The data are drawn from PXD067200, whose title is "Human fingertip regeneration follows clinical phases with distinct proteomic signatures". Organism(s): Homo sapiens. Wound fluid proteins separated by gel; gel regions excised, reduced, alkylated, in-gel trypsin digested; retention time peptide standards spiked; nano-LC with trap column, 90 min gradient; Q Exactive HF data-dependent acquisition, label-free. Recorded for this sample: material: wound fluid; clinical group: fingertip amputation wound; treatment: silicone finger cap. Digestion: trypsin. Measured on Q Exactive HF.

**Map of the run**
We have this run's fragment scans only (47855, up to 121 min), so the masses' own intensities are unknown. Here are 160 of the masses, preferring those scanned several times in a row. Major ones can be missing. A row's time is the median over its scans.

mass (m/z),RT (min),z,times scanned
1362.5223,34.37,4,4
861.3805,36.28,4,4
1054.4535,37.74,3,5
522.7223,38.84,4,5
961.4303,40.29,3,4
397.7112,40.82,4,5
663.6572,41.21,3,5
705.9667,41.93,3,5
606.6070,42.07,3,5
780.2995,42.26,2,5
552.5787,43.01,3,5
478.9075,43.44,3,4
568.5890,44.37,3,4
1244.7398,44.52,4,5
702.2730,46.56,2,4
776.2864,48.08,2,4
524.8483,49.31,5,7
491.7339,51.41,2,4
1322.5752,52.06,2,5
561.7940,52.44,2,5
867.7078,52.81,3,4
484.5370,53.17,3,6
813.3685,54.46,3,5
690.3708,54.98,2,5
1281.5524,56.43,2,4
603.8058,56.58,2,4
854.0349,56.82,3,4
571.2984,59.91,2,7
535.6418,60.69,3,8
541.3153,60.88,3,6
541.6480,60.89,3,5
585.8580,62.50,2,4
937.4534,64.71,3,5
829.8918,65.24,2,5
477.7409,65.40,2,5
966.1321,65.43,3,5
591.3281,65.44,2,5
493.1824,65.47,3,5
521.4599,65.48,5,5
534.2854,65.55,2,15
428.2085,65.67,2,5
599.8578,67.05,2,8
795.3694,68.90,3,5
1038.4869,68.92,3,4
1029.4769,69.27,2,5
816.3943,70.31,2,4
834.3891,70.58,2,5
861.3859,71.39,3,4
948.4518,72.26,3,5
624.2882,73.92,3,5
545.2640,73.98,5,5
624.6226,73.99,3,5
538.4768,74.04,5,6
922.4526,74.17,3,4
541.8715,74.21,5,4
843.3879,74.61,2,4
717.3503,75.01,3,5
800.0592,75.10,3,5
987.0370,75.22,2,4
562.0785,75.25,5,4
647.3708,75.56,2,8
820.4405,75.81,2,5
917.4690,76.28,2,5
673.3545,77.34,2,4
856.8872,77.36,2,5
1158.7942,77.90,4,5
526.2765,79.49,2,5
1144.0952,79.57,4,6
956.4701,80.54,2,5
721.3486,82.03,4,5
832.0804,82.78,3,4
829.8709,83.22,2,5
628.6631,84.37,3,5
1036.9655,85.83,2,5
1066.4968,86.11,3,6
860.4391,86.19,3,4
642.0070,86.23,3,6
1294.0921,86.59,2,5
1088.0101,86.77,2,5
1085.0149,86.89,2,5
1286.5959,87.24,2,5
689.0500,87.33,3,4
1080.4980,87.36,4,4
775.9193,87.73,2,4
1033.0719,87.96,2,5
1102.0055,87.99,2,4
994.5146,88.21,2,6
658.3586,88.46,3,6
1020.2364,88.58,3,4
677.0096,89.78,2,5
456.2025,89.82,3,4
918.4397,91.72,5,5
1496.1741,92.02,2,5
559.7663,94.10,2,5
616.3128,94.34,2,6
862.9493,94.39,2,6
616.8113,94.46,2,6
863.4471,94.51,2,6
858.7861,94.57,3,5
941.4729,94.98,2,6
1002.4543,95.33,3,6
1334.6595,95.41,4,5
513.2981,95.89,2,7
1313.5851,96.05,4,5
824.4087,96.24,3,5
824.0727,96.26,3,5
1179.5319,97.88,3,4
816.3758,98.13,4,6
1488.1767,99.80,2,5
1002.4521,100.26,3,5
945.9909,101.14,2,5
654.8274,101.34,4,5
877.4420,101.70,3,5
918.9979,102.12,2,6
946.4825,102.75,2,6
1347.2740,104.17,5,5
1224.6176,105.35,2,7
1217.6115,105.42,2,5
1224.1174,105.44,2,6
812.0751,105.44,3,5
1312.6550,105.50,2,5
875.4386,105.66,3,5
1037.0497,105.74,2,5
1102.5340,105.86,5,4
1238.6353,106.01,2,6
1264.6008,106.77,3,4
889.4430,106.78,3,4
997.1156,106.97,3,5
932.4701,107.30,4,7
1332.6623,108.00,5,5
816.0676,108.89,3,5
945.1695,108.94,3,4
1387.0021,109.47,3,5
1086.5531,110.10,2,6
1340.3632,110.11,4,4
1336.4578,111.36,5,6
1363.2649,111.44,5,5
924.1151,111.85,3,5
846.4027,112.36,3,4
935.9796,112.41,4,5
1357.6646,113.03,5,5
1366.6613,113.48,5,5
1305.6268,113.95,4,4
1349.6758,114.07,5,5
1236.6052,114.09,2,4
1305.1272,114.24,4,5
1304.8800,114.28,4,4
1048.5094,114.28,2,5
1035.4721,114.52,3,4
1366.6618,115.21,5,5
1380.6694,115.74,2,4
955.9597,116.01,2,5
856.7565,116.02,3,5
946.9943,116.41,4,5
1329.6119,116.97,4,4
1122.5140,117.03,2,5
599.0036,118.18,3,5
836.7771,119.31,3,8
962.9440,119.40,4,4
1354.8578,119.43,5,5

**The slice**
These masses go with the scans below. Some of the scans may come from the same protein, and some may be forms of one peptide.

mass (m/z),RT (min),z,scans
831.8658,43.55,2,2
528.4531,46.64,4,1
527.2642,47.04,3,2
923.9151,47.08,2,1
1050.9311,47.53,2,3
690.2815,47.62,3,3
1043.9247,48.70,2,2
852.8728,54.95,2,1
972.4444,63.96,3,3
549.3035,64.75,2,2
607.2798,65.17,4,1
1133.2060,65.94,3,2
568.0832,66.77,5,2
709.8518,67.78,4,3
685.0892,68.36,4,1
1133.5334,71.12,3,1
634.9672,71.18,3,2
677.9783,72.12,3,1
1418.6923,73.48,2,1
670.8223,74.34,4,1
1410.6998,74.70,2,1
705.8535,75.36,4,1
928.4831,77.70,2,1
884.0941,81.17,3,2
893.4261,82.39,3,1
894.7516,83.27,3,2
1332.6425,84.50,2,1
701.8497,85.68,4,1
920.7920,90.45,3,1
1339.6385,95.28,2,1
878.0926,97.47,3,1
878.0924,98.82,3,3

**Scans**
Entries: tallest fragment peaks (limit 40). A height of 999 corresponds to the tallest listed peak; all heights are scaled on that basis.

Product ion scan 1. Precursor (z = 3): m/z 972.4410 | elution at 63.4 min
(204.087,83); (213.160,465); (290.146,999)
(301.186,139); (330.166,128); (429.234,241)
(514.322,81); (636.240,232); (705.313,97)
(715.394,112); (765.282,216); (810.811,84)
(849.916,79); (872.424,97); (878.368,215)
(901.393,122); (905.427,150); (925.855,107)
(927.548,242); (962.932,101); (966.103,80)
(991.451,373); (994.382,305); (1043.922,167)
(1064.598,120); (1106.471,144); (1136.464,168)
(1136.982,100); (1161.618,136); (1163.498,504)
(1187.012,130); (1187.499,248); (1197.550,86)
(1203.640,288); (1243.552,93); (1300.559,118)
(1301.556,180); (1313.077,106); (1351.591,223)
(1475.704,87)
Interpretation: LVTDLTK(cm)VHTEC(cam)C(cam)HGDLLEC(cam)ADDR, favoured, 75%
Peak labels:
m/z 213.16: b2
m/z 290.15: y2
m/z 330.17: internal TDL
m/z 429.23: b4
m/z 636.24: y5
m/z 765.28: y6
m/z 810.81: y13²⁺
m/z 878.37: y7
m/z 925.86: y15²⁺
m/z 962.93: b16²⁺
m/z 991.45: y8
m/z 994.38: y16²⁺
m/z 1043.92: y17²⁺
m/z 1106.47: y9
m/z 1136.98: y18²⁺
m/z 1163.50: y10
m/z 1187.50: y19²⁺
m/z 1300.56: y11
m/z 1301.56: y21²⁺

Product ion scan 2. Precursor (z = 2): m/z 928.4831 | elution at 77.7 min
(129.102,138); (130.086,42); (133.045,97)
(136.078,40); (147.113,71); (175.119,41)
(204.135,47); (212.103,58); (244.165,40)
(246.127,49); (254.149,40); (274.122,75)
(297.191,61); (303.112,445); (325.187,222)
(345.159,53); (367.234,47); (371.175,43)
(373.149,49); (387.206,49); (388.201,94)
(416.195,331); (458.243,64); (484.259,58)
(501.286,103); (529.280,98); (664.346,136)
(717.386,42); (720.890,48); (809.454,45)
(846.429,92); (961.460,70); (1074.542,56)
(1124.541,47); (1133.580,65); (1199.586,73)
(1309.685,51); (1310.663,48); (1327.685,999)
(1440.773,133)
Interpretation: AAC(cam)LLPK(fo)LDELRDEGK, probable, 90%
Peak labels:
m/z 129.10: y1-H2O
m/z 130.09: y1-NH3
m/z 147.11: y1
m/z 204.14: y2
m/z 246.13: internal C(cam)L-CO
m/z 254.15: internal PK(fo)
m/z 274.12: internal C(cam)L
m/z 303.11: b3
m/z 345.16: internal AC(cam)L
m/z 367.23: internal LPK(fo)
m/z 387.21: internal C(cam)LL
m/z 388.20: a4
m/z 416.20: b4
m/z 458.24: internal AC(cam)LL
m/z 484.26: internal C(cam)LLP
m/z 501.29: a5
m/z 529.28: b5
m/z 664.35: y11²⁺
m/z 717.39: y6
m/z 720.89: y12²⁺
m/z 846.43: y7
m/z 961.46: y8
m/z 1074.54: y9
m/z 1309.69: y11-H2O
m/z 1310.66: y11-NH3
m/z 1327.69: y11
m/z 1440.77: y12

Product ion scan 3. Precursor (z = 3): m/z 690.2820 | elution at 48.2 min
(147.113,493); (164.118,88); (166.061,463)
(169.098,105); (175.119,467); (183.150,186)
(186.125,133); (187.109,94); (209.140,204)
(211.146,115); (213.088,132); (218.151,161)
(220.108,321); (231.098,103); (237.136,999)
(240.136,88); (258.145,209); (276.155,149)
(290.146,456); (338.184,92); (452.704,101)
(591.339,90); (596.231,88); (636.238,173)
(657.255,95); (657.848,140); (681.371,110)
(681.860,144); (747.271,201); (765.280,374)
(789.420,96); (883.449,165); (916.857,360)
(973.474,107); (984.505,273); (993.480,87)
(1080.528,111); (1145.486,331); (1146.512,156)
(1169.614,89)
Interpretation: VHTEC(cam)C(cam)HGD(-h2o)LLEC(cam)ADDR, outside chance, 35%
Peak labels:
m/z 175.12: y1
m/z 209.14: a2
m/z 213.09: internal TE-H2O
m/z 231.10: internal TE
m/z 237.14: b2
m/z 290.15: y2
m/z 338.18: b3
m/z 596.23: b10²⁺
m/z 636.24: y5
m/z 657.26: y16³⁺
m/z 747.27: y6-H2O
m/z 765.28: y6
m/z 916.86: y15²⁺
m/z 1145.49: y10

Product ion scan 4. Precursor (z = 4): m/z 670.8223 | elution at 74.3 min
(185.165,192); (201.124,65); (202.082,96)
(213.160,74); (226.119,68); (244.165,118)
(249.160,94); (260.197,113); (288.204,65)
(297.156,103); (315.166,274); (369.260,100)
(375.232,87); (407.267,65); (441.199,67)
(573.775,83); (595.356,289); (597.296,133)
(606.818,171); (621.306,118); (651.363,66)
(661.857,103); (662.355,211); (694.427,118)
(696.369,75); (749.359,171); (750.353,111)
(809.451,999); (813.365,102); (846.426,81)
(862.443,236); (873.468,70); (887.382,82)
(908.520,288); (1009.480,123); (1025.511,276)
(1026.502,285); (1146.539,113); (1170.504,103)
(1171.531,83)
Interpretation: LVRPEVDVM(ox)C(cam)TAFHDNEE(me)TFLK, favoured, 65% or LVRPEVDVM(ox)C(cam)TAFHDNE(me)ETFLK, outside chance, 15% or LVRPEVDVM(ox)C(cam)TAFHD(me)NEETFLK, outside chance, 10%
Peak labels for the leading candidate:
m/z 185.17: a2
m/z 213.16: b2
m/z 260.20: y2
m/z 369.26: b3
m/z 407.27: y3
m/z 441.20: internal PEVD
m/z 573.78: y9²⁺
m/z 595.36: b5
m/z 651.36: y5
m/z 694.43: b6
m/z 809.45: b7
m/z 813.37: y13²⁺
m/z 908.52: b8
m/z 1009.48: y8
m/z 1146.54: y9

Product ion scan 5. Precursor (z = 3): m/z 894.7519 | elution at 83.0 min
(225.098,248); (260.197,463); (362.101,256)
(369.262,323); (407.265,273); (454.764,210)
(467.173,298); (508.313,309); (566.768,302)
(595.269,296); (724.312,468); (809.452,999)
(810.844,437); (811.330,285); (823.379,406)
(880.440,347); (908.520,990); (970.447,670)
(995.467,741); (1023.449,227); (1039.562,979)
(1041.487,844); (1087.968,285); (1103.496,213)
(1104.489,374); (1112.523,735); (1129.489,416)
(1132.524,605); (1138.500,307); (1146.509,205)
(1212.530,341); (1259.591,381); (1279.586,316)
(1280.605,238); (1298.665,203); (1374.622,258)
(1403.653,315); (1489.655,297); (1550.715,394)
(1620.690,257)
Interpretation: LVRPEVDVM(diox)C(cam)TAFHDNEETFLK, uncertain, 45%
Peak labels:
m/z 260.20: y2
m/z 369.26: b3
m/z 407.27: y3
m/z 454.76: b8²⁺
m/z 508.31: y4
m/z 566.77: y9²⁺
m/z 809.45: b7
m/z 880.44: y7
m/z 908.52: b8
m/z 995.47: y8
m/z 1023.45: b17²⁺
m/z 1087.97: b18²⁺
m/z 1129.49: b19-H2O²⁺
m/z 1132.52: y9
m/z 1138.50: b19²⁺
m/z 1279.59: y10
m/z 1403.65: b12

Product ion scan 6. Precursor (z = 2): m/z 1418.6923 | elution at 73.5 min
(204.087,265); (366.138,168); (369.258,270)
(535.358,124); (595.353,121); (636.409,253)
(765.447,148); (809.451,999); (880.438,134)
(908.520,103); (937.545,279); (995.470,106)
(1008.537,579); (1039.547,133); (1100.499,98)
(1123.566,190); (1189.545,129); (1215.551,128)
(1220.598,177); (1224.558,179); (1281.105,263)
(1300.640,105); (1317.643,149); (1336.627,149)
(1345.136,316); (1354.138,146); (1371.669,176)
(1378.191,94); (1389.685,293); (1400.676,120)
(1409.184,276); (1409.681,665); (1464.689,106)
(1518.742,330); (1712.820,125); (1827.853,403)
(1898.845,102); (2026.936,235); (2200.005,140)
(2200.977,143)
Interpretation: unassigned

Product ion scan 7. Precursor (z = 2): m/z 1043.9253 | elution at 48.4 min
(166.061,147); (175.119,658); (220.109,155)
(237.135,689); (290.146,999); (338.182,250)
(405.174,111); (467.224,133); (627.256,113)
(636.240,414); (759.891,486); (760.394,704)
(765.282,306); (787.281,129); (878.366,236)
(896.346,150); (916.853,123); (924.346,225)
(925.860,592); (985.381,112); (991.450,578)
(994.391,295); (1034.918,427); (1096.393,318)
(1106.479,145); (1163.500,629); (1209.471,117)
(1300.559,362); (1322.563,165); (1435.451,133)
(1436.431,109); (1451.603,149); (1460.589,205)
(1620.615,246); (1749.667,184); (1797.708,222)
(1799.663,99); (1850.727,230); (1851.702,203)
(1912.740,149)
Interpretation: VHTEC(cam)C(cam)HGDLLEC(cam)ADDR, secure, 99%
Peak labels:
m/z 175.12: y1
m/z 237.14: b2
m/z 290.15: y2
m/z 338.18: b3
m/z 405.17: y3
m/z 467.22: b4
m/z 627.26: b5
m/z 636.24: y5
m/z 765.28: y6
m/z 787.28: b6
m/z 878.37: y7
m/z 896.35: a7
m/z 916.85: y15-H2O²⁺
m/z 924.35: b7
m/z 925.86: y15²⁺
m/z 985.38: y16-H2O²⁺
m/z 991.45: y8
m/z 994.39: y16²⁺
m/z 1034.92: prec-H2O²⁺
m/z 1096.39: b9
m/z 1106.48: y9
m/z 1163.50: y10
m/z 1209.47: b10
m/z 1300.56: y11
m/z 1322.56: b11
m/z 1451.60: b12
m/z 1460.59: y12
m/z 1620.62: y13
m/z 1749.67: y14
m/z 1797.71: b15
m/z 1912.74: b16

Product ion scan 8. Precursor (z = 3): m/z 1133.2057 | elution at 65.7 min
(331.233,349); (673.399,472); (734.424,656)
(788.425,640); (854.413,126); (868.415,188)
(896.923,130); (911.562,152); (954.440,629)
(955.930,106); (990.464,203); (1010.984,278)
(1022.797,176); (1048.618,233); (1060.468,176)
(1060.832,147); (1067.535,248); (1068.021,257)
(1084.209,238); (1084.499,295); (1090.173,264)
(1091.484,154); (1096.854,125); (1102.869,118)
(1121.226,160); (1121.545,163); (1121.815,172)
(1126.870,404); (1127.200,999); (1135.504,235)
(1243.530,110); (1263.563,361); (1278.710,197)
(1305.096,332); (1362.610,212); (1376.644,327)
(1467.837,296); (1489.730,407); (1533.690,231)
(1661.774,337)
Interpretation: LVTDLTK(ac)VHTEC(cam)C(cam)HGDLLEC(cam)ADDRADLAK, outside chance, 20% or (ac)-LVTDLTKVHTEC(cam)C(cam)HGDLLEC(cam)ADDRADLAK, outside chance, 10%
Peak labels for the leading candidate:
m/z 331.23: y3
m/z 673.40: y6
m/z 788.43: y7
m/z 1068.02: b18²⁺
m/z 1127.20: prec-H2O³⁺
m/z 1243.53: y21²⁺
m/z 1263.56: y11
m/z 1376.64: y12
m/z 1489.73: y13
m/z 1533.69: y26-H2O²⁺
m/z 1661.77: y15

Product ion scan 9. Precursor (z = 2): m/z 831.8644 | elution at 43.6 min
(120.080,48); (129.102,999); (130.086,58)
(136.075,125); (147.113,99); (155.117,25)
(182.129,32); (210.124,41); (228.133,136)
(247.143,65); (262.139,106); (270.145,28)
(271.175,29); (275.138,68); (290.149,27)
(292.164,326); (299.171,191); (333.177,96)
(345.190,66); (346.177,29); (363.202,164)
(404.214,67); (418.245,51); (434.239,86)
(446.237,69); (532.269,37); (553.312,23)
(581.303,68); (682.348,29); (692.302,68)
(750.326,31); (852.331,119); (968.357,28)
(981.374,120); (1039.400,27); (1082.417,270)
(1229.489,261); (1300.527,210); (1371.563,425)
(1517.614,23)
Interpretation: YKAAFTEC(cam)C(cam)QAADK, secure, 99%
Peak labels:
m/z 120.08: imm F
m/z 129.10: y1-H2O
m/z 130.09: y1-NH3
m/z 136.08: imm Y
m/z 147.11: y1
m/z 262.14: y2
m/z 271.18: internal KAA
m/z 275.14: b2-NH3
m/z 290.15: internal AAF
m/z 292.16: b2
m/z 333.18: y3
m/z 345.19: b3-H2O
m/z 346.18: b3-NH3
m/z 363.20: b3
m/z 404.21: y4
m/z 418.25: internal KAAF
m/z 434.24: b4
m/z 532.27: y5
m/z 553.31: a5
m/z 581.30: b5
m/z 682.35: b6
m/z 692.30: y6
m/z 750.33: y13²⁺
m/z 852.33: y7
m/z 981.37: y8
m/z 1082.42: y9
m/z 1229.49: y10
m/z 1300.53: y11
m/z 1371.56: y12

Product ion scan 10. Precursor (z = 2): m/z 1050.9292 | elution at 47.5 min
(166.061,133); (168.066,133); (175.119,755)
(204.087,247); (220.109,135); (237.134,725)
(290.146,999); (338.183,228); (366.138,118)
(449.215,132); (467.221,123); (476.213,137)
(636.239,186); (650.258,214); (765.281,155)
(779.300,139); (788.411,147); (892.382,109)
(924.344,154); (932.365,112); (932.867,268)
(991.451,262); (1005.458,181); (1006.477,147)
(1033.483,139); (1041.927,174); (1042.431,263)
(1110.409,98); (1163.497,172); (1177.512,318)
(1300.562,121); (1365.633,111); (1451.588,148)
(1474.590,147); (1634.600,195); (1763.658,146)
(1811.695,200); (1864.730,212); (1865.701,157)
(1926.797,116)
Relative to scan 7, the neutral mass is about 14.01 Da heavier. Shared peaks include scan 7's b2, b3, b4, b7, b12, y1 and y2. Moved by the same mass: scan 7's b15 to 1811.70, y5 to 650.26, y6 to 779.30, y7 to 892.38, y8 to 1005.46.
Interpretation: VHTEC(cam)C(cam)HGDLLEC(pam)ADDR, favoured, 75%
Peak labels:
m/z 175.12: y1
m/z 237.13: b2
m/z 290.15: y2
m/z 338.18: b3
m/z 449.22: b4-H2O
m/z 467.22: b4
m/z 476.21: y4
m/z 650.26: y5
m/z 779.30: y6
m/z 892.38: y7
m/z 924.34: b7
m/z 932.87: y15²⁺
m/z 1005.46: y8
m/z 1041.93: prec-H2O²⁺
m/z 1042.43: prec-NH3²⁺
m/z 1177.51: y10
m/z 1451.59: b12
m/z 1474.59: y12
m/z 1763.66: y14
m/z 1811.70: b15
m/z 1864.73: y15

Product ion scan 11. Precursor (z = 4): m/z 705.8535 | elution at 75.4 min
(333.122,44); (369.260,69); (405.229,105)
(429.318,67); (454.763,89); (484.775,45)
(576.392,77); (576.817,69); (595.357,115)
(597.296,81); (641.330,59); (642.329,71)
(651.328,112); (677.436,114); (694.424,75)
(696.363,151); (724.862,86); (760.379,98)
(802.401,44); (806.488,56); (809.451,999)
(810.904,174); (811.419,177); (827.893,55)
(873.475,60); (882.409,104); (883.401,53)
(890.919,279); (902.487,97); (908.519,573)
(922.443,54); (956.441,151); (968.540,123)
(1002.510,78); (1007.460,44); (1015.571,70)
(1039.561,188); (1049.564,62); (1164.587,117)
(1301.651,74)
Interpretation: LVRPEVDVMC(cam)TAFHDNEETFLK(me3)K, outside chance, 35%
Peak labels:
m/z 333.12: internal C(cam)TA
m/z 369.26: b3
m/z 405.23: b7²⁺
m/z 454.76: b8²⁺
m/z 595.36: b5
m/z 694.42: b6
m/z 802.40: y13-H2O²⁺
m/z 809.45: b7
m/z 811.42: y13²⁺
m/z 908.52: b8
m/z 1007.46: b17²⁺
m/z 1039.56: b9

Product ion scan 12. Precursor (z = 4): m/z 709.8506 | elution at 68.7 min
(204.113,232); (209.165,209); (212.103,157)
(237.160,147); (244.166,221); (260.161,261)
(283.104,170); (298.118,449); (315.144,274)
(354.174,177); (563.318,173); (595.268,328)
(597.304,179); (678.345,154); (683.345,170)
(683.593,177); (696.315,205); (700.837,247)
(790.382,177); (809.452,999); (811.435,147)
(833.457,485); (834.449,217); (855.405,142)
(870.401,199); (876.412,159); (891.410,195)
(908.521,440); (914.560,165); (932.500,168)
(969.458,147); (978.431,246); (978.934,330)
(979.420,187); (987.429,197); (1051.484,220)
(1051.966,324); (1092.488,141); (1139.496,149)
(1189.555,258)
Interpretation: LVRPEVDVM(ox)C(cam)TAFHDNEETFLKK(ac), outside chance, 15% or LVRPEVDVM(ox)C(cam)TAFHDNEETFLK(ac)K, outside chance, 10%
Peak labels for the leading candidate:
m/z 809.45: b7
m/z 891.41: y14²⁺
m/z 908.52: b8

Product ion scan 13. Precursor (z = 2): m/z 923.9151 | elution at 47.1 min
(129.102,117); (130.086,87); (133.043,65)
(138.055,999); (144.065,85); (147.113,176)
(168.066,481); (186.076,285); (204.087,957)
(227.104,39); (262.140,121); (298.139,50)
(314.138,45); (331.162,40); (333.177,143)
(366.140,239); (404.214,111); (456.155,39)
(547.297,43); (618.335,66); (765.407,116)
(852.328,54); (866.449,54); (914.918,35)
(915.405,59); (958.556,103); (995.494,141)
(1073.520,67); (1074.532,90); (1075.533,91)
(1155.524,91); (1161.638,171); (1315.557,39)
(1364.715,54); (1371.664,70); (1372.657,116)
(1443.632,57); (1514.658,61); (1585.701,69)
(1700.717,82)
Compared with scan 9, this peptide measures about 184.10 Da heavier. Shared peaks include scan 9's y1, y2, y3, y4 and y7. Shifted by that mass: scan 9's b3 to 547.30 (b4 here), b4 to 618.34 (b5 here), b5 to 765.41 (b6 here), b6 to 866.45 (b7 here).
Interpretation: RYK(fo)AAFTEC(cam)C(cam)QAADK, probable, 85%
Peak labels:
m/z 129.10: y1-H2O
m/z 130.09: y1-NH3
m/z 133.04: imm C(cam)
m/z 147.11: y1
m/z 262.14: y2
m/z 333.18: y3
m/z 404.21: y4
m/z 547.30: b4
m/z 618.34: b5
m/z 765.41: b6
m/z 852.33: y7
m/z 866.45: b7
m/z 914.92: prec-H2O²⁺
m/z 915.41: prec-NH3²⁺
m/z 995.49: b8
m/z 1155.52: b9
m/z 1315.56: b10
m/z 1514.66: b12
m/z 1585.70: b13
m/z 1700.72: b14

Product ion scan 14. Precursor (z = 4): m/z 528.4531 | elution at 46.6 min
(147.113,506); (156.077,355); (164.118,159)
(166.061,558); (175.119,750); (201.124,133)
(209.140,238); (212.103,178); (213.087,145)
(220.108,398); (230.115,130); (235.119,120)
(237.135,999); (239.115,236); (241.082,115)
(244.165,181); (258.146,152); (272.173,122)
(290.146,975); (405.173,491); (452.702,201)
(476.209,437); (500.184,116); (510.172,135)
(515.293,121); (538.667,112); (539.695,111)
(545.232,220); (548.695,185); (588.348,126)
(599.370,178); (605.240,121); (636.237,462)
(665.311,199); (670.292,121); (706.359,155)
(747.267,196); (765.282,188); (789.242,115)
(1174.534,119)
Interpretation: unknown

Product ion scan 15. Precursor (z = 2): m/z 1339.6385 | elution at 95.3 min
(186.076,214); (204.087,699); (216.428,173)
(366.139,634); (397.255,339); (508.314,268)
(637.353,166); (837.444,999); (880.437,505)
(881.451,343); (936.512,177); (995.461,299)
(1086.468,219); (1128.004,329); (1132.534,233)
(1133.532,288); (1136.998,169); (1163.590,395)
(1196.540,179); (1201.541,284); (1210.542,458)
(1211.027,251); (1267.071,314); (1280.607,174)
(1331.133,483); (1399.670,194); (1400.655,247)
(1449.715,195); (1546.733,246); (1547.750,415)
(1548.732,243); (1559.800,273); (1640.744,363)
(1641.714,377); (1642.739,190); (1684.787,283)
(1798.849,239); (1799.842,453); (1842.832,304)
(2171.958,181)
Interpretation: (fo)-LVRPEVDVMC(cam)TAFHDNEETFLK, outside chance, 30%
Peak labels:
m/z 397.26: b3
m/z 508.31: y4
m/z 637.35: y5
m/z 837.44: b7
m/z 880.44: y7
m/z 936.51: b8
m/z 995.46: y8
m/z 1132.53: y9
m/z 1133.53: y9 isotope
m/z 1210.54: b10-NH3
m/z 1399.67: b12
m/z 1546.73: b13

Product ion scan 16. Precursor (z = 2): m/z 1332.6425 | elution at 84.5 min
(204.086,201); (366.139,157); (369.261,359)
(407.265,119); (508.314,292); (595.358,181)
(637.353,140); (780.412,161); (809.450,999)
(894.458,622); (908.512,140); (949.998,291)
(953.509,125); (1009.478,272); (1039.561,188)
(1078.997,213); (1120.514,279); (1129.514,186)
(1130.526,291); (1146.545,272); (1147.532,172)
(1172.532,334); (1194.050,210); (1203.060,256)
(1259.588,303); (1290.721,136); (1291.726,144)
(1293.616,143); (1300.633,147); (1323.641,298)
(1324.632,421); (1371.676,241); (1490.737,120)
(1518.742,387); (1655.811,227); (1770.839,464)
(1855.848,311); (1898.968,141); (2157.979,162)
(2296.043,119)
Interpretation: LVRPEVDVMC(cam)TAFHDNE(me)ETFLK, favoured, 80% or LVRPEVDVMC(cam)TAFHDNEE(me)TFLK, outside chance, 5%
Peak labels for the leading candidate:
m/z 369.26: b3
m/z 407.27: y3
m/z 508.31: y4
m/z 595.36: b5
m/z 637.35: y5
m/z 780.41: y6
m/z 809.45: b7
m/z 894.46: y7
m/z 908.51: b8
m/z 1009.48: y8
m/z 1039.56: b9
m/z 1079.00: b18²⁺
m/z 1120.51: b19-H2O²⁺
m/z 1129.51: b19²⁺
m/z 1146.55: y9
m/z 1194.05: b20-H2O²⁺
m/z 1203.06: b20²⁺
m/z 1259.59: b21²⁺
m/z 1293.62: y10
m/z 1300.63: b11
m/z 1323.64: prec-H2O²⁺
m/z 1371.68: b12
m/z 1518.74: b13
m/z 1655.81: b14
m/z 1770.84: b15
m/z 1855.85: y15
m/z 2296.04: y19

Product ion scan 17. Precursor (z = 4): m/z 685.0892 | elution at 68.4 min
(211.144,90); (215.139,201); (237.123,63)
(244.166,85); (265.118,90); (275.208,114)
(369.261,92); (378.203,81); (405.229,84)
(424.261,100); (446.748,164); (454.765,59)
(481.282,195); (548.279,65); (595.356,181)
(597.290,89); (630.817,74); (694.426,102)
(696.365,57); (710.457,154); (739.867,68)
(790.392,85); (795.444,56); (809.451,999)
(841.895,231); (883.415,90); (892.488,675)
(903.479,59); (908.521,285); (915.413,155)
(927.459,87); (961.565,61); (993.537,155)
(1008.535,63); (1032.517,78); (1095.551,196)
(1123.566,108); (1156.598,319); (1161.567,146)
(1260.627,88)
Interpretation: LVRPEVDVM(ox)CTAFHDNEETFLKK, secure, 99%
Peak labels:
m/z 275.21: y2
m/z 369.26: b3
m/z 405.23: b7²⁺
m/z 454.77: b8²⁺
m/z 595.36: b5
m/z 630.82: y10²⁺
m/z 694.43: b6
m/z 739.87: y12²⁺
m/z 790.39: y13²⁺
m/z 809.45: b7
m/z 841.90: y14²⁺
m/z 883.42: y15-CH4SO²⁺
m/z 908.52: b8
m/z 915.41: y15²⁺
m/z 1008.54: y8
m/z 1123.57: y9
m/z 1260.63: y10

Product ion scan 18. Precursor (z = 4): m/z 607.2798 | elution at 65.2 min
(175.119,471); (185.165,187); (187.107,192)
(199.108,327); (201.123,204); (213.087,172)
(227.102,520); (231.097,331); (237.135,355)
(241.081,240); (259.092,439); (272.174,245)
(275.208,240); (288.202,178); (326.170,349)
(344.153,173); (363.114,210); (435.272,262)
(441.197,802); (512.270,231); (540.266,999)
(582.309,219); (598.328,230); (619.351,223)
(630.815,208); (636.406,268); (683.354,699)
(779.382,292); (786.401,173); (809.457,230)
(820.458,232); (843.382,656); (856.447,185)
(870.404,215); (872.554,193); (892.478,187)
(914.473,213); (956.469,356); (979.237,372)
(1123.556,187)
Compared with scan 17, the neutral mass is about 311.24 Da lighter. Recurring here: that scan's y2, y9 and y10²⁺.
Interpretation: PEVDVM(ox)C(cam)TAFHDNEETFLKK, probable, 90%
Peak labels:
m/z 199.11: a2
m/z 227.10: b2
m/z 275.21: y2
m/z 326.17: b3
m/z 441.20: b4
m/z 512.27: a5
m/z 540.27: b5
m/z 630.82: y10²⁺
m/z 636.41: y5
m/z 870.40: y14²⁺
m/z 1123.56: y9

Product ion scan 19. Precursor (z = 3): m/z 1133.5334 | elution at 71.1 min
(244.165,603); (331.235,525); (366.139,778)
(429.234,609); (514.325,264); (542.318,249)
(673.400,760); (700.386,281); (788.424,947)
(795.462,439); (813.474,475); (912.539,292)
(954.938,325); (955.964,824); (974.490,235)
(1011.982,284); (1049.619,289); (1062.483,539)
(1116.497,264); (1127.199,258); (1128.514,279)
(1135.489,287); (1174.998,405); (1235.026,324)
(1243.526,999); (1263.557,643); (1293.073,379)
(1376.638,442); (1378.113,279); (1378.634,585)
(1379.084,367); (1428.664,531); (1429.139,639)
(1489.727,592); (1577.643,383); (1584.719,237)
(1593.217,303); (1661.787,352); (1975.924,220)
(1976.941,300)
Interpretation: LVTDLTK(carb)VHTEC(cam)C(cam)HGDLLEC(cam)ADDRADLAK, probable, 90%
Peak labels:
m/z 331.24: y3
m/z 429.23: b4
m/z 514.33: a5
m/z 542.32: b5
m/z 673.40: y6
m/z 788.42: y7
m/z 974.49: y9
m/z 1011.98: b17²⁺
m/z 1116.50: y10-H2O
m/z 1175.00: y20²⁺
m/z 1235.03: y21-NH3²⁺
m/z 1243.53: y21²⁺
m/z 1263.56: y11
m/z 1293.07: y22²⁺
m/z 1376.64: y12
m/z 1429.14: y24²⁺
m/z 1489.73: y13
m/z 1584.72: y27-H2O²⁺
m/z 1661.79: y15

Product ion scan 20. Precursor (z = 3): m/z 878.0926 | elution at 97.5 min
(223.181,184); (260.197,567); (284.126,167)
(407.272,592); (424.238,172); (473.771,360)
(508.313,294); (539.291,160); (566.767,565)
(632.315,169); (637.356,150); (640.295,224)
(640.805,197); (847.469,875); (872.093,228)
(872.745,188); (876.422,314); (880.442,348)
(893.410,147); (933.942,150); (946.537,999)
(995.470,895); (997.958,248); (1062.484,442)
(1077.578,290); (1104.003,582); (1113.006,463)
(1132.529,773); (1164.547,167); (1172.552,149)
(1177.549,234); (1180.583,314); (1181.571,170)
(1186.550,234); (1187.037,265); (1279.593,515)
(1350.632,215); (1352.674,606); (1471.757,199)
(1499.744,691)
Interpretation: LVRPEVD(-h2o)VMC(cam)TAFHDNEETFLK, uncertain, 45% or LVRPE(-h2o)VDVMC(cam)TAFHDNEETFLK, outside chance, 30% or LVRPEVDVMC(cam)T(-h2o)AFHDNEETFLK, outside chance, 5%
Peak labels for the leading candidate:
m/z 260.20: y2
m/z 508.31: y4
m/z 566.77: y9²⁺
m/z 637.36: y5
m/z 640.30: y10²⁺
m/z 872.09: prec-H2O³⁺
m/z 880.44: y7
m/z 933.94: b16²⁺
m/z 995.47: y8
m/z 1132.53: y9
m/z 1164.55: b10-NH3
m/z 1181.57: b10
m/z 1187.04: b20²⁺
m/z 1279.59: y10
m/z 1350.63: y11

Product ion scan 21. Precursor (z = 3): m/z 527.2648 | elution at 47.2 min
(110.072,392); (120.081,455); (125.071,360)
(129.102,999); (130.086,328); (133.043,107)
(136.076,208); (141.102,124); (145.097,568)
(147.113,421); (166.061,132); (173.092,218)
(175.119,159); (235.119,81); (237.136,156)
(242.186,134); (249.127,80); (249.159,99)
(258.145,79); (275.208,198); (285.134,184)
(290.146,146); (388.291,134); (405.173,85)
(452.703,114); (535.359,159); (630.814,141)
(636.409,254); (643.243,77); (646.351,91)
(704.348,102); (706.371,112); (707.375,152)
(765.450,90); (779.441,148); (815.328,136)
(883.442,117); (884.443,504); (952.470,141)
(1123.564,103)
Against scan 18, the neutral mass is about 846.32 Da lighter. Recurring here: that scan's y2, y5, y9 and y10²⁺.
Interpretation: TAFHDNEETFLKK, secure, 99%
Peak labels:
m/z 110.07: imm H
m/z 120.08: imm F
m/z 129.10: y1-H2O
m/z 130.09: y1-NH3
m/z 145.10: a2
m/z 147.11: y1
m/z 173.09: b2
m/z 242.19: internal LK
m/z 275.21: y2
m/z 285.13: internal FH
m/z 388.29: y3
m/z 535.36: y4
m/z 630.81: y10²⁺
m/z 636.41: y5
m/z 704.35: y11²⁺
m/z 765.45: y6
m/z 815.33: b7
m/z 1123.56: y9

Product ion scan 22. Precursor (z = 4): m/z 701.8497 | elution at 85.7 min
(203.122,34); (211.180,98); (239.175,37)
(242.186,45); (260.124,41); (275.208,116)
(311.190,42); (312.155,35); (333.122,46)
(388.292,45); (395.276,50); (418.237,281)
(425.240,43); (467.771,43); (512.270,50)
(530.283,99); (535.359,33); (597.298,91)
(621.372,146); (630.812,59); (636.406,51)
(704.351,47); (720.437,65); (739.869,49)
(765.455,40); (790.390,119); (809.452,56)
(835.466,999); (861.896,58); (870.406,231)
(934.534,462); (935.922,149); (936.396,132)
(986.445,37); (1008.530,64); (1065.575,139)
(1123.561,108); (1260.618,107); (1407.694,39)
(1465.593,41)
Relative to scan 17, this peptide measures about 67.04 Da heavier. Recurring here: that scan's y2, y8, y9, y10, y10²⁺, y12²⁺ and y13²⁺.
Interpretation: (+26)-LVRPEVDVMC(cam)TAFHDNEETFLKK, probable, 85%
Peak labels:
m/z 211.18: a2
m/z 239.18: b2
m/z 242.19: internal LK
m/z 275.21: y2
m/z 311.19: b5²⁺
m/z 333.12: internal C(cam)TA
m/z 388.29: y3
m/z 395.28: b3
m/z 418.24: b7²⁺
m/z 467.77: b8²⁺
m/z 535.36: y4
m/z 621.37: b5
m/z 630.81: y10²⁺
m/z 636.41: y5
m/z 704.35: y11²⁺
m/z 720.44: b6
m/z 739.87: y12²⁺
m/z 765.46: y6
m/z 790.39: y13²⁺
m/z 835.47: b7
m/z 861.90: y14-NH3²⁺
m/z 870.41: y14²⁺
m/z 934.53: b8
m/z 935.92: y15²⁺
m/z 1008.53: y8
m/z 1065.58: b9
m/z 1123.56: y9
m/z 1260.62: y10
m/z 1407.69: y11

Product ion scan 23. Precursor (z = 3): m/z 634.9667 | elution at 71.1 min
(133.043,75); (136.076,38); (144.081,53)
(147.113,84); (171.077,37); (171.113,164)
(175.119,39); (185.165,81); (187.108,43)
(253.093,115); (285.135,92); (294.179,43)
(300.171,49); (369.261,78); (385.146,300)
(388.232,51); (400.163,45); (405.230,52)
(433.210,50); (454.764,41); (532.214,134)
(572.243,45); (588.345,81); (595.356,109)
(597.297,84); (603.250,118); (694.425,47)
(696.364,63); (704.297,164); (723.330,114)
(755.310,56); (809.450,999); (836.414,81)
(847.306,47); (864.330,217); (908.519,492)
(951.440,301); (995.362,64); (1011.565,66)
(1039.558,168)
Against scan 17, the neutral mass is about 834.45 Da lighter. Recurring here: scan 17's b3, b5, b6, b7, b7²⁺, b8 and b8²⁺.
Interpretation: LVRPEVDVMC(cam)TAFHDN, secure, 99%
Peak labels:
m/z 133.04: imm C(cam)
m/z 185.17: a2
m/z 253.09: internal HD
m/z 285.14: internal FH
m/z 369.26: b3
m/z 385.15: y3
m/z 400.16: internal FHD
m/z 405.23: b7²⁺
m/z 454.76: b8²⁺
m/z 532.21: y4
m/z 595.36: b5
m/z 603.25: y5
m/z 694.43: b6
m/z 704.30: y6
m/z 809.45: b7
m/z 847.31: y7-NH3
m/z 864.33: y7
m/z 908.52: b8
m/z 995.36: y8
m/z 1011.57: a9
m/z 1039.56: b9

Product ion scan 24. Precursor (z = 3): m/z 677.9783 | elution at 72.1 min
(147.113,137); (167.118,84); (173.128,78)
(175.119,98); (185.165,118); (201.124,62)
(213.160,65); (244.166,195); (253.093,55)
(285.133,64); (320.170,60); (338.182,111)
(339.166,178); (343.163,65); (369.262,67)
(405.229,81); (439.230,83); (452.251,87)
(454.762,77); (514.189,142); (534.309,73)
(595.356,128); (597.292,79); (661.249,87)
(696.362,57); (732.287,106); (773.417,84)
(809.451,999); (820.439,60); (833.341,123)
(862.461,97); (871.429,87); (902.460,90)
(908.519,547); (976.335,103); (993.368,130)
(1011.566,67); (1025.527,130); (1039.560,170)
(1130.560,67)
Relative to scan 23, the neutral mass is about 129.03 Da heavier. Shared peaks include that scan's b3, b5, b7, b7²⁺, b8, b8²⁺ and b9. Moved by the same mass: that scan's y3 to 514.19 (y4 here), y5 to 732.29 (y6 here), y6 to 833.34 (y7 here), y7 to 993.37 (y8 here).
Interpretation: LVRPEVDVMC(cam)TAFHDNE, secure, 99%
Peak labels:
m/z 185.17: a2
m/z 213.16: b2
m/z 253.09: internal HD
m/z 285.13: internal FH
m/z 369.26: b3
m/z 405.23: b7²⁺
m/z 454.76: b8²⁺
m/z 514.19: y4
m/z 595.36: b5
m/z 732.29: y6
m/z 809.45: b7
m/z 833.34: y7
m/z 908.52: b8
m/z 993.37: y8
m/z 1011.57: a9
m/z 1039.56: b9

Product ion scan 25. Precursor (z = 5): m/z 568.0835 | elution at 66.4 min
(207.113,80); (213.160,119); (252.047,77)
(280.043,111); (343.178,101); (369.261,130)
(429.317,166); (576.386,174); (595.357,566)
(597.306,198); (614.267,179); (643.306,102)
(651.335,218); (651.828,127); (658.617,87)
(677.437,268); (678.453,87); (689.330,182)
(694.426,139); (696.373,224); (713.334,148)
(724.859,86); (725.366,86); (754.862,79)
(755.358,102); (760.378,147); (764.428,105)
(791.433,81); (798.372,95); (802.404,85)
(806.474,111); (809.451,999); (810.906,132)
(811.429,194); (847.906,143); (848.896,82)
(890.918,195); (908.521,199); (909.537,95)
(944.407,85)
Interpretation: LVRPEVDVM(ox)C(cam)TAFHDNEETFLK(me3)K, outside chance, 35%
Peak labels:
m/z 213.16: b2
m/z 369.26: b3
m/z 595.36: b5
m/z 678.45: y5
m/z 694.43: b6
m/z 725.37: y11²⁺
m/z 802.40: y13-H2O²⁺
m/z 809.45: b7
m/z 908.52: b8

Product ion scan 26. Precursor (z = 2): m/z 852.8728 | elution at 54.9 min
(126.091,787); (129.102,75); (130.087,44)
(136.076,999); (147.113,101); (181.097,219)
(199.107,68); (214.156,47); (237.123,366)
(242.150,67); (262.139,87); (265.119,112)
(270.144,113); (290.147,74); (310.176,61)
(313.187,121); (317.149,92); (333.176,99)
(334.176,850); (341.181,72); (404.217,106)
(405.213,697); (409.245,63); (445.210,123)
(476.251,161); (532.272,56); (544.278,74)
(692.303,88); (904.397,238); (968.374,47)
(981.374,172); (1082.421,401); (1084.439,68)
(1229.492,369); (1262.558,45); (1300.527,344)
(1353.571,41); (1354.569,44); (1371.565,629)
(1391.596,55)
Compared with scan 9, the neutral mass is about 42.02 Da heavier. Shared peaks include scan 9's y4, y5, y6, y8, y9, y10, y11 and y12. Moved by the same mass: that scan's b2 to 334.18, b3 to 405.21, b4 to 476.25.
Interpretation: YK(ac)AAFTEC(cam)C(cam)QAADK, favoured, 70% or (ac)-YKAAFTEC(cam)C(cam)QAADK, outside chance, 15%
Peak labels for the leading candidate:
m/z 126.09: imm K(ac)-NH3
m/z 129.10: y1-H2O
m/z 130.09: y1-NH3
m/z 136.08: imm Y
m/z 147.11: y1
m/z 214.16: internal K(ac)A-CO
m/z 242.15: internal K(ac)A
m/z 262.14: y2
m/z 313.19: internal K(ac)AA
m/z 317.15: b2-NH3
m/z 333.18: y3
m/z 334.18: b2
m/z 404.22: y4
m/z 405.21: b3
m/z 476.25: b4
m/z 532.27: y5
m/z 692.30: y6
m/z 981.37: y8
m/z 1082.42: y9
m/z 1229.49: y10
m/z 1300.53: y11
m/z 1371.57: y12

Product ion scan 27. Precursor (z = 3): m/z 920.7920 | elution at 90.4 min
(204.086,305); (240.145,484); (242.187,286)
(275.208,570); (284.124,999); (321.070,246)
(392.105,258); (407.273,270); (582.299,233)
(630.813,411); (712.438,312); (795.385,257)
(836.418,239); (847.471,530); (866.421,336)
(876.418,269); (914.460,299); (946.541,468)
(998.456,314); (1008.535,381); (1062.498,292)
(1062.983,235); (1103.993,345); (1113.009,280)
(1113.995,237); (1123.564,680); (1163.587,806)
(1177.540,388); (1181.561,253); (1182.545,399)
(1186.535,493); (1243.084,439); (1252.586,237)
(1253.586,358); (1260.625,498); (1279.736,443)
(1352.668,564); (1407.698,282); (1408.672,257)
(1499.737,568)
Interpretation: LVRPEVD(-h2o)VMC(cam)TAFHDNEETFLKK, outside chance, 20% or LVRPE(-h2o)VDVMC(cam)TAFHDNEETFLKK, outside chance, 10% or LVRPEVDVMC(cam)T(-h2o)AFHDNEETFLKK, outside chance, 5%
Peak labels for the leading candidate:
m/z 275.21: y2
m/z 630.81: y10²⁺
m/z 998.46: b17²⁺
m/z 1008.54: y8
m/z 1062.98: b18²⁺
m/z 1123.56: y9
m/z 1260.63: y10
m/z 1407.70: y11

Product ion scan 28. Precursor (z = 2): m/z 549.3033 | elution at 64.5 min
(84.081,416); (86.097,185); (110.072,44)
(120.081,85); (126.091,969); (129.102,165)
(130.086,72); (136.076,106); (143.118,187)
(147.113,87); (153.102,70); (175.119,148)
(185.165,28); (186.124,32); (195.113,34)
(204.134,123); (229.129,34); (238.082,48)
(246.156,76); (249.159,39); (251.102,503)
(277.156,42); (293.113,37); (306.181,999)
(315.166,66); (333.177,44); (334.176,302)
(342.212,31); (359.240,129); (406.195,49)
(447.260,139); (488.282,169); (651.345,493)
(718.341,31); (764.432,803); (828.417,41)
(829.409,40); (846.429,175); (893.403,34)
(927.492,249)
Interpretation: K(ac)YLYEIAR, favoured, 70% or (ac)-KYLYEIAR, outside chance, 20%
Peak labels for the leading candidate:
m/z 86.10: imm L/I
m/z 126.09: imm K(ac)-NH3
m/z 136.08: imm Y
m/z 143.12: a1
m/z 175.12: y1
m/z 229.13: y2-NH3
m/z 246.16: y2
m/z 249.16: internal YL-CO
m/z 277.16: internal YL
m/z 293.11: internal YE
m/z 306.18: a2
m/z 334.18: b2
m/z 342.21: y3-NH3
m/z 359.24: y3
m/z 406.20: internal LYE
m/z 447.26: b3
m/z 488.28: y4
m/z 651.35: y5
m/z 764.43: y6
m/z 927.49: y7

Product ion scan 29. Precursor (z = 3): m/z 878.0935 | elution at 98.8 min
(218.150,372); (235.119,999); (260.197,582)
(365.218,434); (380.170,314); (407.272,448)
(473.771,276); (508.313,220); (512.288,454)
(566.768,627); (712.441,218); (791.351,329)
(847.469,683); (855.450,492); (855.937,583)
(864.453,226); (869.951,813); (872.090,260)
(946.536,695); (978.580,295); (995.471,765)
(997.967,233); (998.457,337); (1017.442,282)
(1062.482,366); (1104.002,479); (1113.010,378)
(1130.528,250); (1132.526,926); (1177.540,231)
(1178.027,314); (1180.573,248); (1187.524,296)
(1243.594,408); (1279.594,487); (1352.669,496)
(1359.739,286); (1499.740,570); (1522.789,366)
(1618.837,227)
Interpretation: LVRPEVD(-h2o)VMC(cam)TAFHDNEETFLK, outside chance, 15% or LVRPEVDVMC(cam)T(-h2o)AFHDNEETFLK, outside chance, 10% or LVRPE(-h2o)VDVMC(cam)TAFHDNEETFLK, outside chance, 10%
Peak labels for the leading candidate:
m/z 260.20: y2
m/z 508.31: y4
m/z 566.77: y9²⁺
m/z 872.09: prec-H2O³⁺
m/z 995.47: y8
m/z 998.46: b17²⁺
m/z 1132.53: y9
m/z 1178.03: b20-H2O²⁺
m/z 1279.59: y10

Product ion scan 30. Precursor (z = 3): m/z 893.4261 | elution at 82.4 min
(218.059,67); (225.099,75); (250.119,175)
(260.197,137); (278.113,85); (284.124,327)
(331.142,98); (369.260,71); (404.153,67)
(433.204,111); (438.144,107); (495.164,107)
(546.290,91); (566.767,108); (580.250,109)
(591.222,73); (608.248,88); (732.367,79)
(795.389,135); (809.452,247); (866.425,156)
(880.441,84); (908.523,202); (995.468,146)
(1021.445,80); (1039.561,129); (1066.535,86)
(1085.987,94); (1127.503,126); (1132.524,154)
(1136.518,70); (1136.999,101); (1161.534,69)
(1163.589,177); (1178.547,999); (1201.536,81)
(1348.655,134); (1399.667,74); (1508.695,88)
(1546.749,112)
Compared with scan 24, this peptide measures about 646.34 Da heavier. Recurring here: that scan's b3, b7, b8 and b9.
Interpretation: LVRPEVDVMC(cam)T(fo)AFHDNEETFLK, probable, 85%
Peak labels:
m/z 260.20: y2
m/z 369.26: b3
m/z 566.77: y9²⁺
m/z 809.45: b7
m/z 880.44: y7
m/z 908.52: b8
m/z 995.47: y8
m/z 1039.56: b9
m/z 1085.99: b18²⁺
m/z 1127.50: b19-H2O²⁺
m/z 1132.52: y9
m/z 1136.52: b19²⁺
m/z 1201.54: b20-NH3²⁺
m/z 1399.67: b12
m/z 1546.75: b13

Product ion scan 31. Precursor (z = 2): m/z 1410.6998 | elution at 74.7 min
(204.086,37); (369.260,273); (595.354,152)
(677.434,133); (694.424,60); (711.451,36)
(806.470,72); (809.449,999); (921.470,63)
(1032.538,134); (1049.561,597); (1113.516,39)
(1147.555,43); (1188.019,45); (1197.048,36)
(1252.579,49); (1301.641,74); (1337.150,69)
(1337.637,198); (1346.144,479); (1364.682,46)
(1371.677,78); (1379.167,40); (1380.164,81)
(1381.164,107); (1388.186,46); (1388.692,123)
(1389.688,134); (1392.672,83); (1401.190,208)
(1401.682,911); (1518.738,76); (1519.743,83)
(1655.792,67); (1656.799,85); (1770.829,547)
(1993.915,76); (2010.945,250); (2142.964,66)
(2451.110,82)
Relative to scan 17, this peptide measures about 83.06 Da heavier. Shared peaks include that scan's b3, b5, b6 and b7.
Interpretation: LVRPEVDVMC(cam)TAFHDNEETFLK(me3)K, probable, 90%
Peak labels:
m/z 369.26: b3
m/z 595.35: b5
m/z 694.42: b6
m/z 809.45: b7
m/z 1113.52: y18²⁺
m/z 1252.58: b21²⁺
m/z 1337.64: b22²⁺
m/z 1371.68: b12
m/z 1401.68: prec-H2O²⁺
m/z 1518.74: b13
m/z 1519.74: b13 isotope
m/z 1655.79: b14
m/z 1656.80: b14 isotope
m/z 1770.83: b15
m/z 1993.92: y16-H2O
m/z 2142.96: b18

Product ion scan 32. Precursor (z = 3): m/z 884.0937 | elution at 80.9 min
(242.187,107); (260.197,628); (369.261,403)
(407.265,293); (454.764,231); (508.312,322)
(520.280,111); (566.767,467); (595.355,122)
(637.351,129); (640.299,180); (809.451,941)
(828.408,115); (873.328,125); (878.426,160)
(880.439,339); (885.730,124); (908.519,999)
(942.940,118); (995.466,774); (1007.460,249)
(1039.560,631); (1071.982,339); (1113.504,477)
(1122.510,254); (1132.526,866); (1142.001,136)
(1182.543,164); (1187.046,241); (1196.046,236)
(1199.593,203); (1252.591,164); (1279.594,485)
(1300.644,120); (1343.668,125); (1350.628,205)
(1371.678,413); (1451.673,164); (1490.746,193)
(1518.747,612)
Relative to scan 30, the neutral mass is about 28.00 Da lighter. Recurring here: scan 30's b7, b8, b9, y2, y7, y8, y9 and y9²⁺. Shifted by that mass, divided by the ion's charge: that scan's b12 to 1371.68, b13 to 1518.75, b18²⁺ to 1071.98, b19²⁺ to 1122.51.
Interpretation: LVRPEVDVMC(cam)TAFHDNEETFLK, secure, 99%
Peak labels:
m/z 242.19: y2-H2O
m/z 260.20: y2
m/z 369.26: b3
m/z 407.27: y3
m/z 454.76: b8²⁺
m/z 508.31: y4
m/z 520.28: b9²⁺
m/z 566.77: y9²⁺
m/z 595.36: b5
m/z 637.35: y5
m/z 640.30: y10²⁺
m/z 809.45: b7
m/z 828.41: b14²⁺
m/z 880.44: y7
m/z 908.52: b8
m/z 942.94: b16²⁺
m/z 995.47: y8
m/z 1007.46: b17²⁺
m/z 1039.56: b9
m/z 1071.98: b18²⁺
m/z 1113.50: b19-H2O²⁺
m/z 1122.51: b19²⁺
m/z 1132.53: y9
m/z 1196.05: b20²⁺
m/z 1199.59: b10
m/z 1252.59: b21²⁺
m/z 1279.59: y10
m/z 1300.64: b11
m/z 1350.63: y11
m/z 1371.68: b12
m/z 1451.67: y12
m/z 1490.75: a13
m/z 1518.75: b13

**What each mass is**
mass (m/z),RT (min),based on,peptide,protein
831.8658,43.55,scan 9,YKAAFTEC(cam)C(cam)QAADK,ALB
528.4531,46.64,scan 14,not assigned,-
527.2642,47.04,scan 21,TAFHDNEETFLKK,ALB
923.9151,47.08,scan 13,RYK(fo)AAFTEC(cam)C(cam)QAADK,ALB
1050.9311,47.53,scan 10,VHTEC(cam)C(cam)HGDLLEC(pam)ADDR (uncertain),"ALB, if the peptide is right"
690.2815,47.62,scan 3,VHTEC(cam)C(cam)HGD(-h2o)LLEC(cam)ADDR (only a guess),"ALB, if the peptide is right"
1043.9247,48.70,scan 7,VHTEC(cam)C(cam)HGDLLEC(cam)ADDR,ALB
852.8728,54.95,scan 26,YK(ac)AAFTEC(cam)C(cam)QAADK (site uncertain),ALB
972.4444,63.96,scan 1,LVTDLTK(cm)VHTEC(cam)C(cam)HGDLLEC(cam)ADDR (uncertain),"ALB, if the peptide is right"
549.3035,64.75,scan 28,K(ac)YLYEIAR (site uncertain),ALB
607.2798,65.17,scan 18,PEVDVM(ox)C(cam)TAFHDNEETFLKK,ALB
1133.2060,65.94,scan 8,LVTDLTK(ac)VHTEC(cam)C(cam)HGDLLEC(cam)ADDRADLAK (only a guess),"ALB, if the peptide is right"
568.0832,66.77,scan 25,LVRPEVDVM(ox)C(cam)TAFHDNEETFLK(me3)K (only a guess),"ALB, if the peptide is right"
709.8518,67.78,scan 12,LVRPEVDVM(ox)C(cam)TAFHDNEETFLKK(ac) (only a guess),"ALB, if the peptide is right"
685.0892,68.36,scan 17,LVRPEVDVM(ox)CTAFHDNEETFLKK,ALB
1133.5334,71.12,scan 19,LVTDLTK(carb)VHTEC(cam)C(cam)HGDLLEC(cam)ADDRADLAK,ALB
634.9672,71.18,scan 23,LVRPEVDVMC(cam)TAFHDN,ALB
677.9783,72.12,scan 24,LVRPEVDVMC(cam)TAFHDNE,ALB
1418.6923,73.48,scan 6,not assigned,-
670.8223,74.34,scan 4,LVRPEVDVM(ox)C(cam)TAFHDNEE(me)TFLK (site uncertain),ALB
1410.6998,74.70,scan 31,LVRPEVDVMC(cam)TAFHDNEETFLK(me3)K,ALB
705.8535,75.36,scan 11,LVRPEVDVMC(cam)TAFHDNEETFLK(me3)K (only a guess),"ALB, if the peptide is right"
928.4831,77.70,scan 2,AAC(cam)LLPK(fo)LDELRDEGK,ALB
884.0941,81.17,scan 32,LVRPEVDVMC(cam)TAFHDNEETFLK,ALB
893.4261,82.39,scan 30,LVRPEVDVMC(cam)T(fo)AFHDNEETFLK,ALB
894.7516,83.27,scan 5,LVRPEVDVM(diox)C(cam)TAFHDNEETFLK (only a guess),"ALB, if the peptide is right"
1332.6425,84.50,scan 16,LVRPEVDVMC(cam)TAFHDNE(me)ETFLK (site uncertain),ALB
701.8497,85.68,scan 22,(+26)-LVRPEVDVMC(cam)TAFHDNEETFLKK,ALB
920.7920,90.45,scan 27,LVRPEVD(-h2o)VMC(cam)TAFHDNEETFLKK (only a guess),"ALB, if the peptide is right"
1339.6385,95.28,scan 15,(fo)-LVRPEVDVMC(cam)TAFHDNEETFLK (only a guess),"ALB, if the peptide is right"
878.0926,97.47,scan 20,LVRPEVD(-h2o)VMC(cam)TAFHDNEETFLK (site uncertain),ALB
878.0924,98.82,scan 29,LVRPEVD(-h2o)VMC(cam)TAFHDNEETFLK (only a guess),"ALB, if the peptide is right"

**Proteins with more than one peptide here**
- Scans 2, 4, 7, 9, 13, 16, 17, 18, 19, 20, 21, 22, 23, 24, 26, 28, 30, 31 and 32: 12 peptides of Albumin (ALB, P02768). These scans cover residues 139-168, 184-214 and 258-286 of its 609 residues. Scans 1, 3, 5, 8, 10, 11, 12, 15, 25, 27 and 29 may belong here too.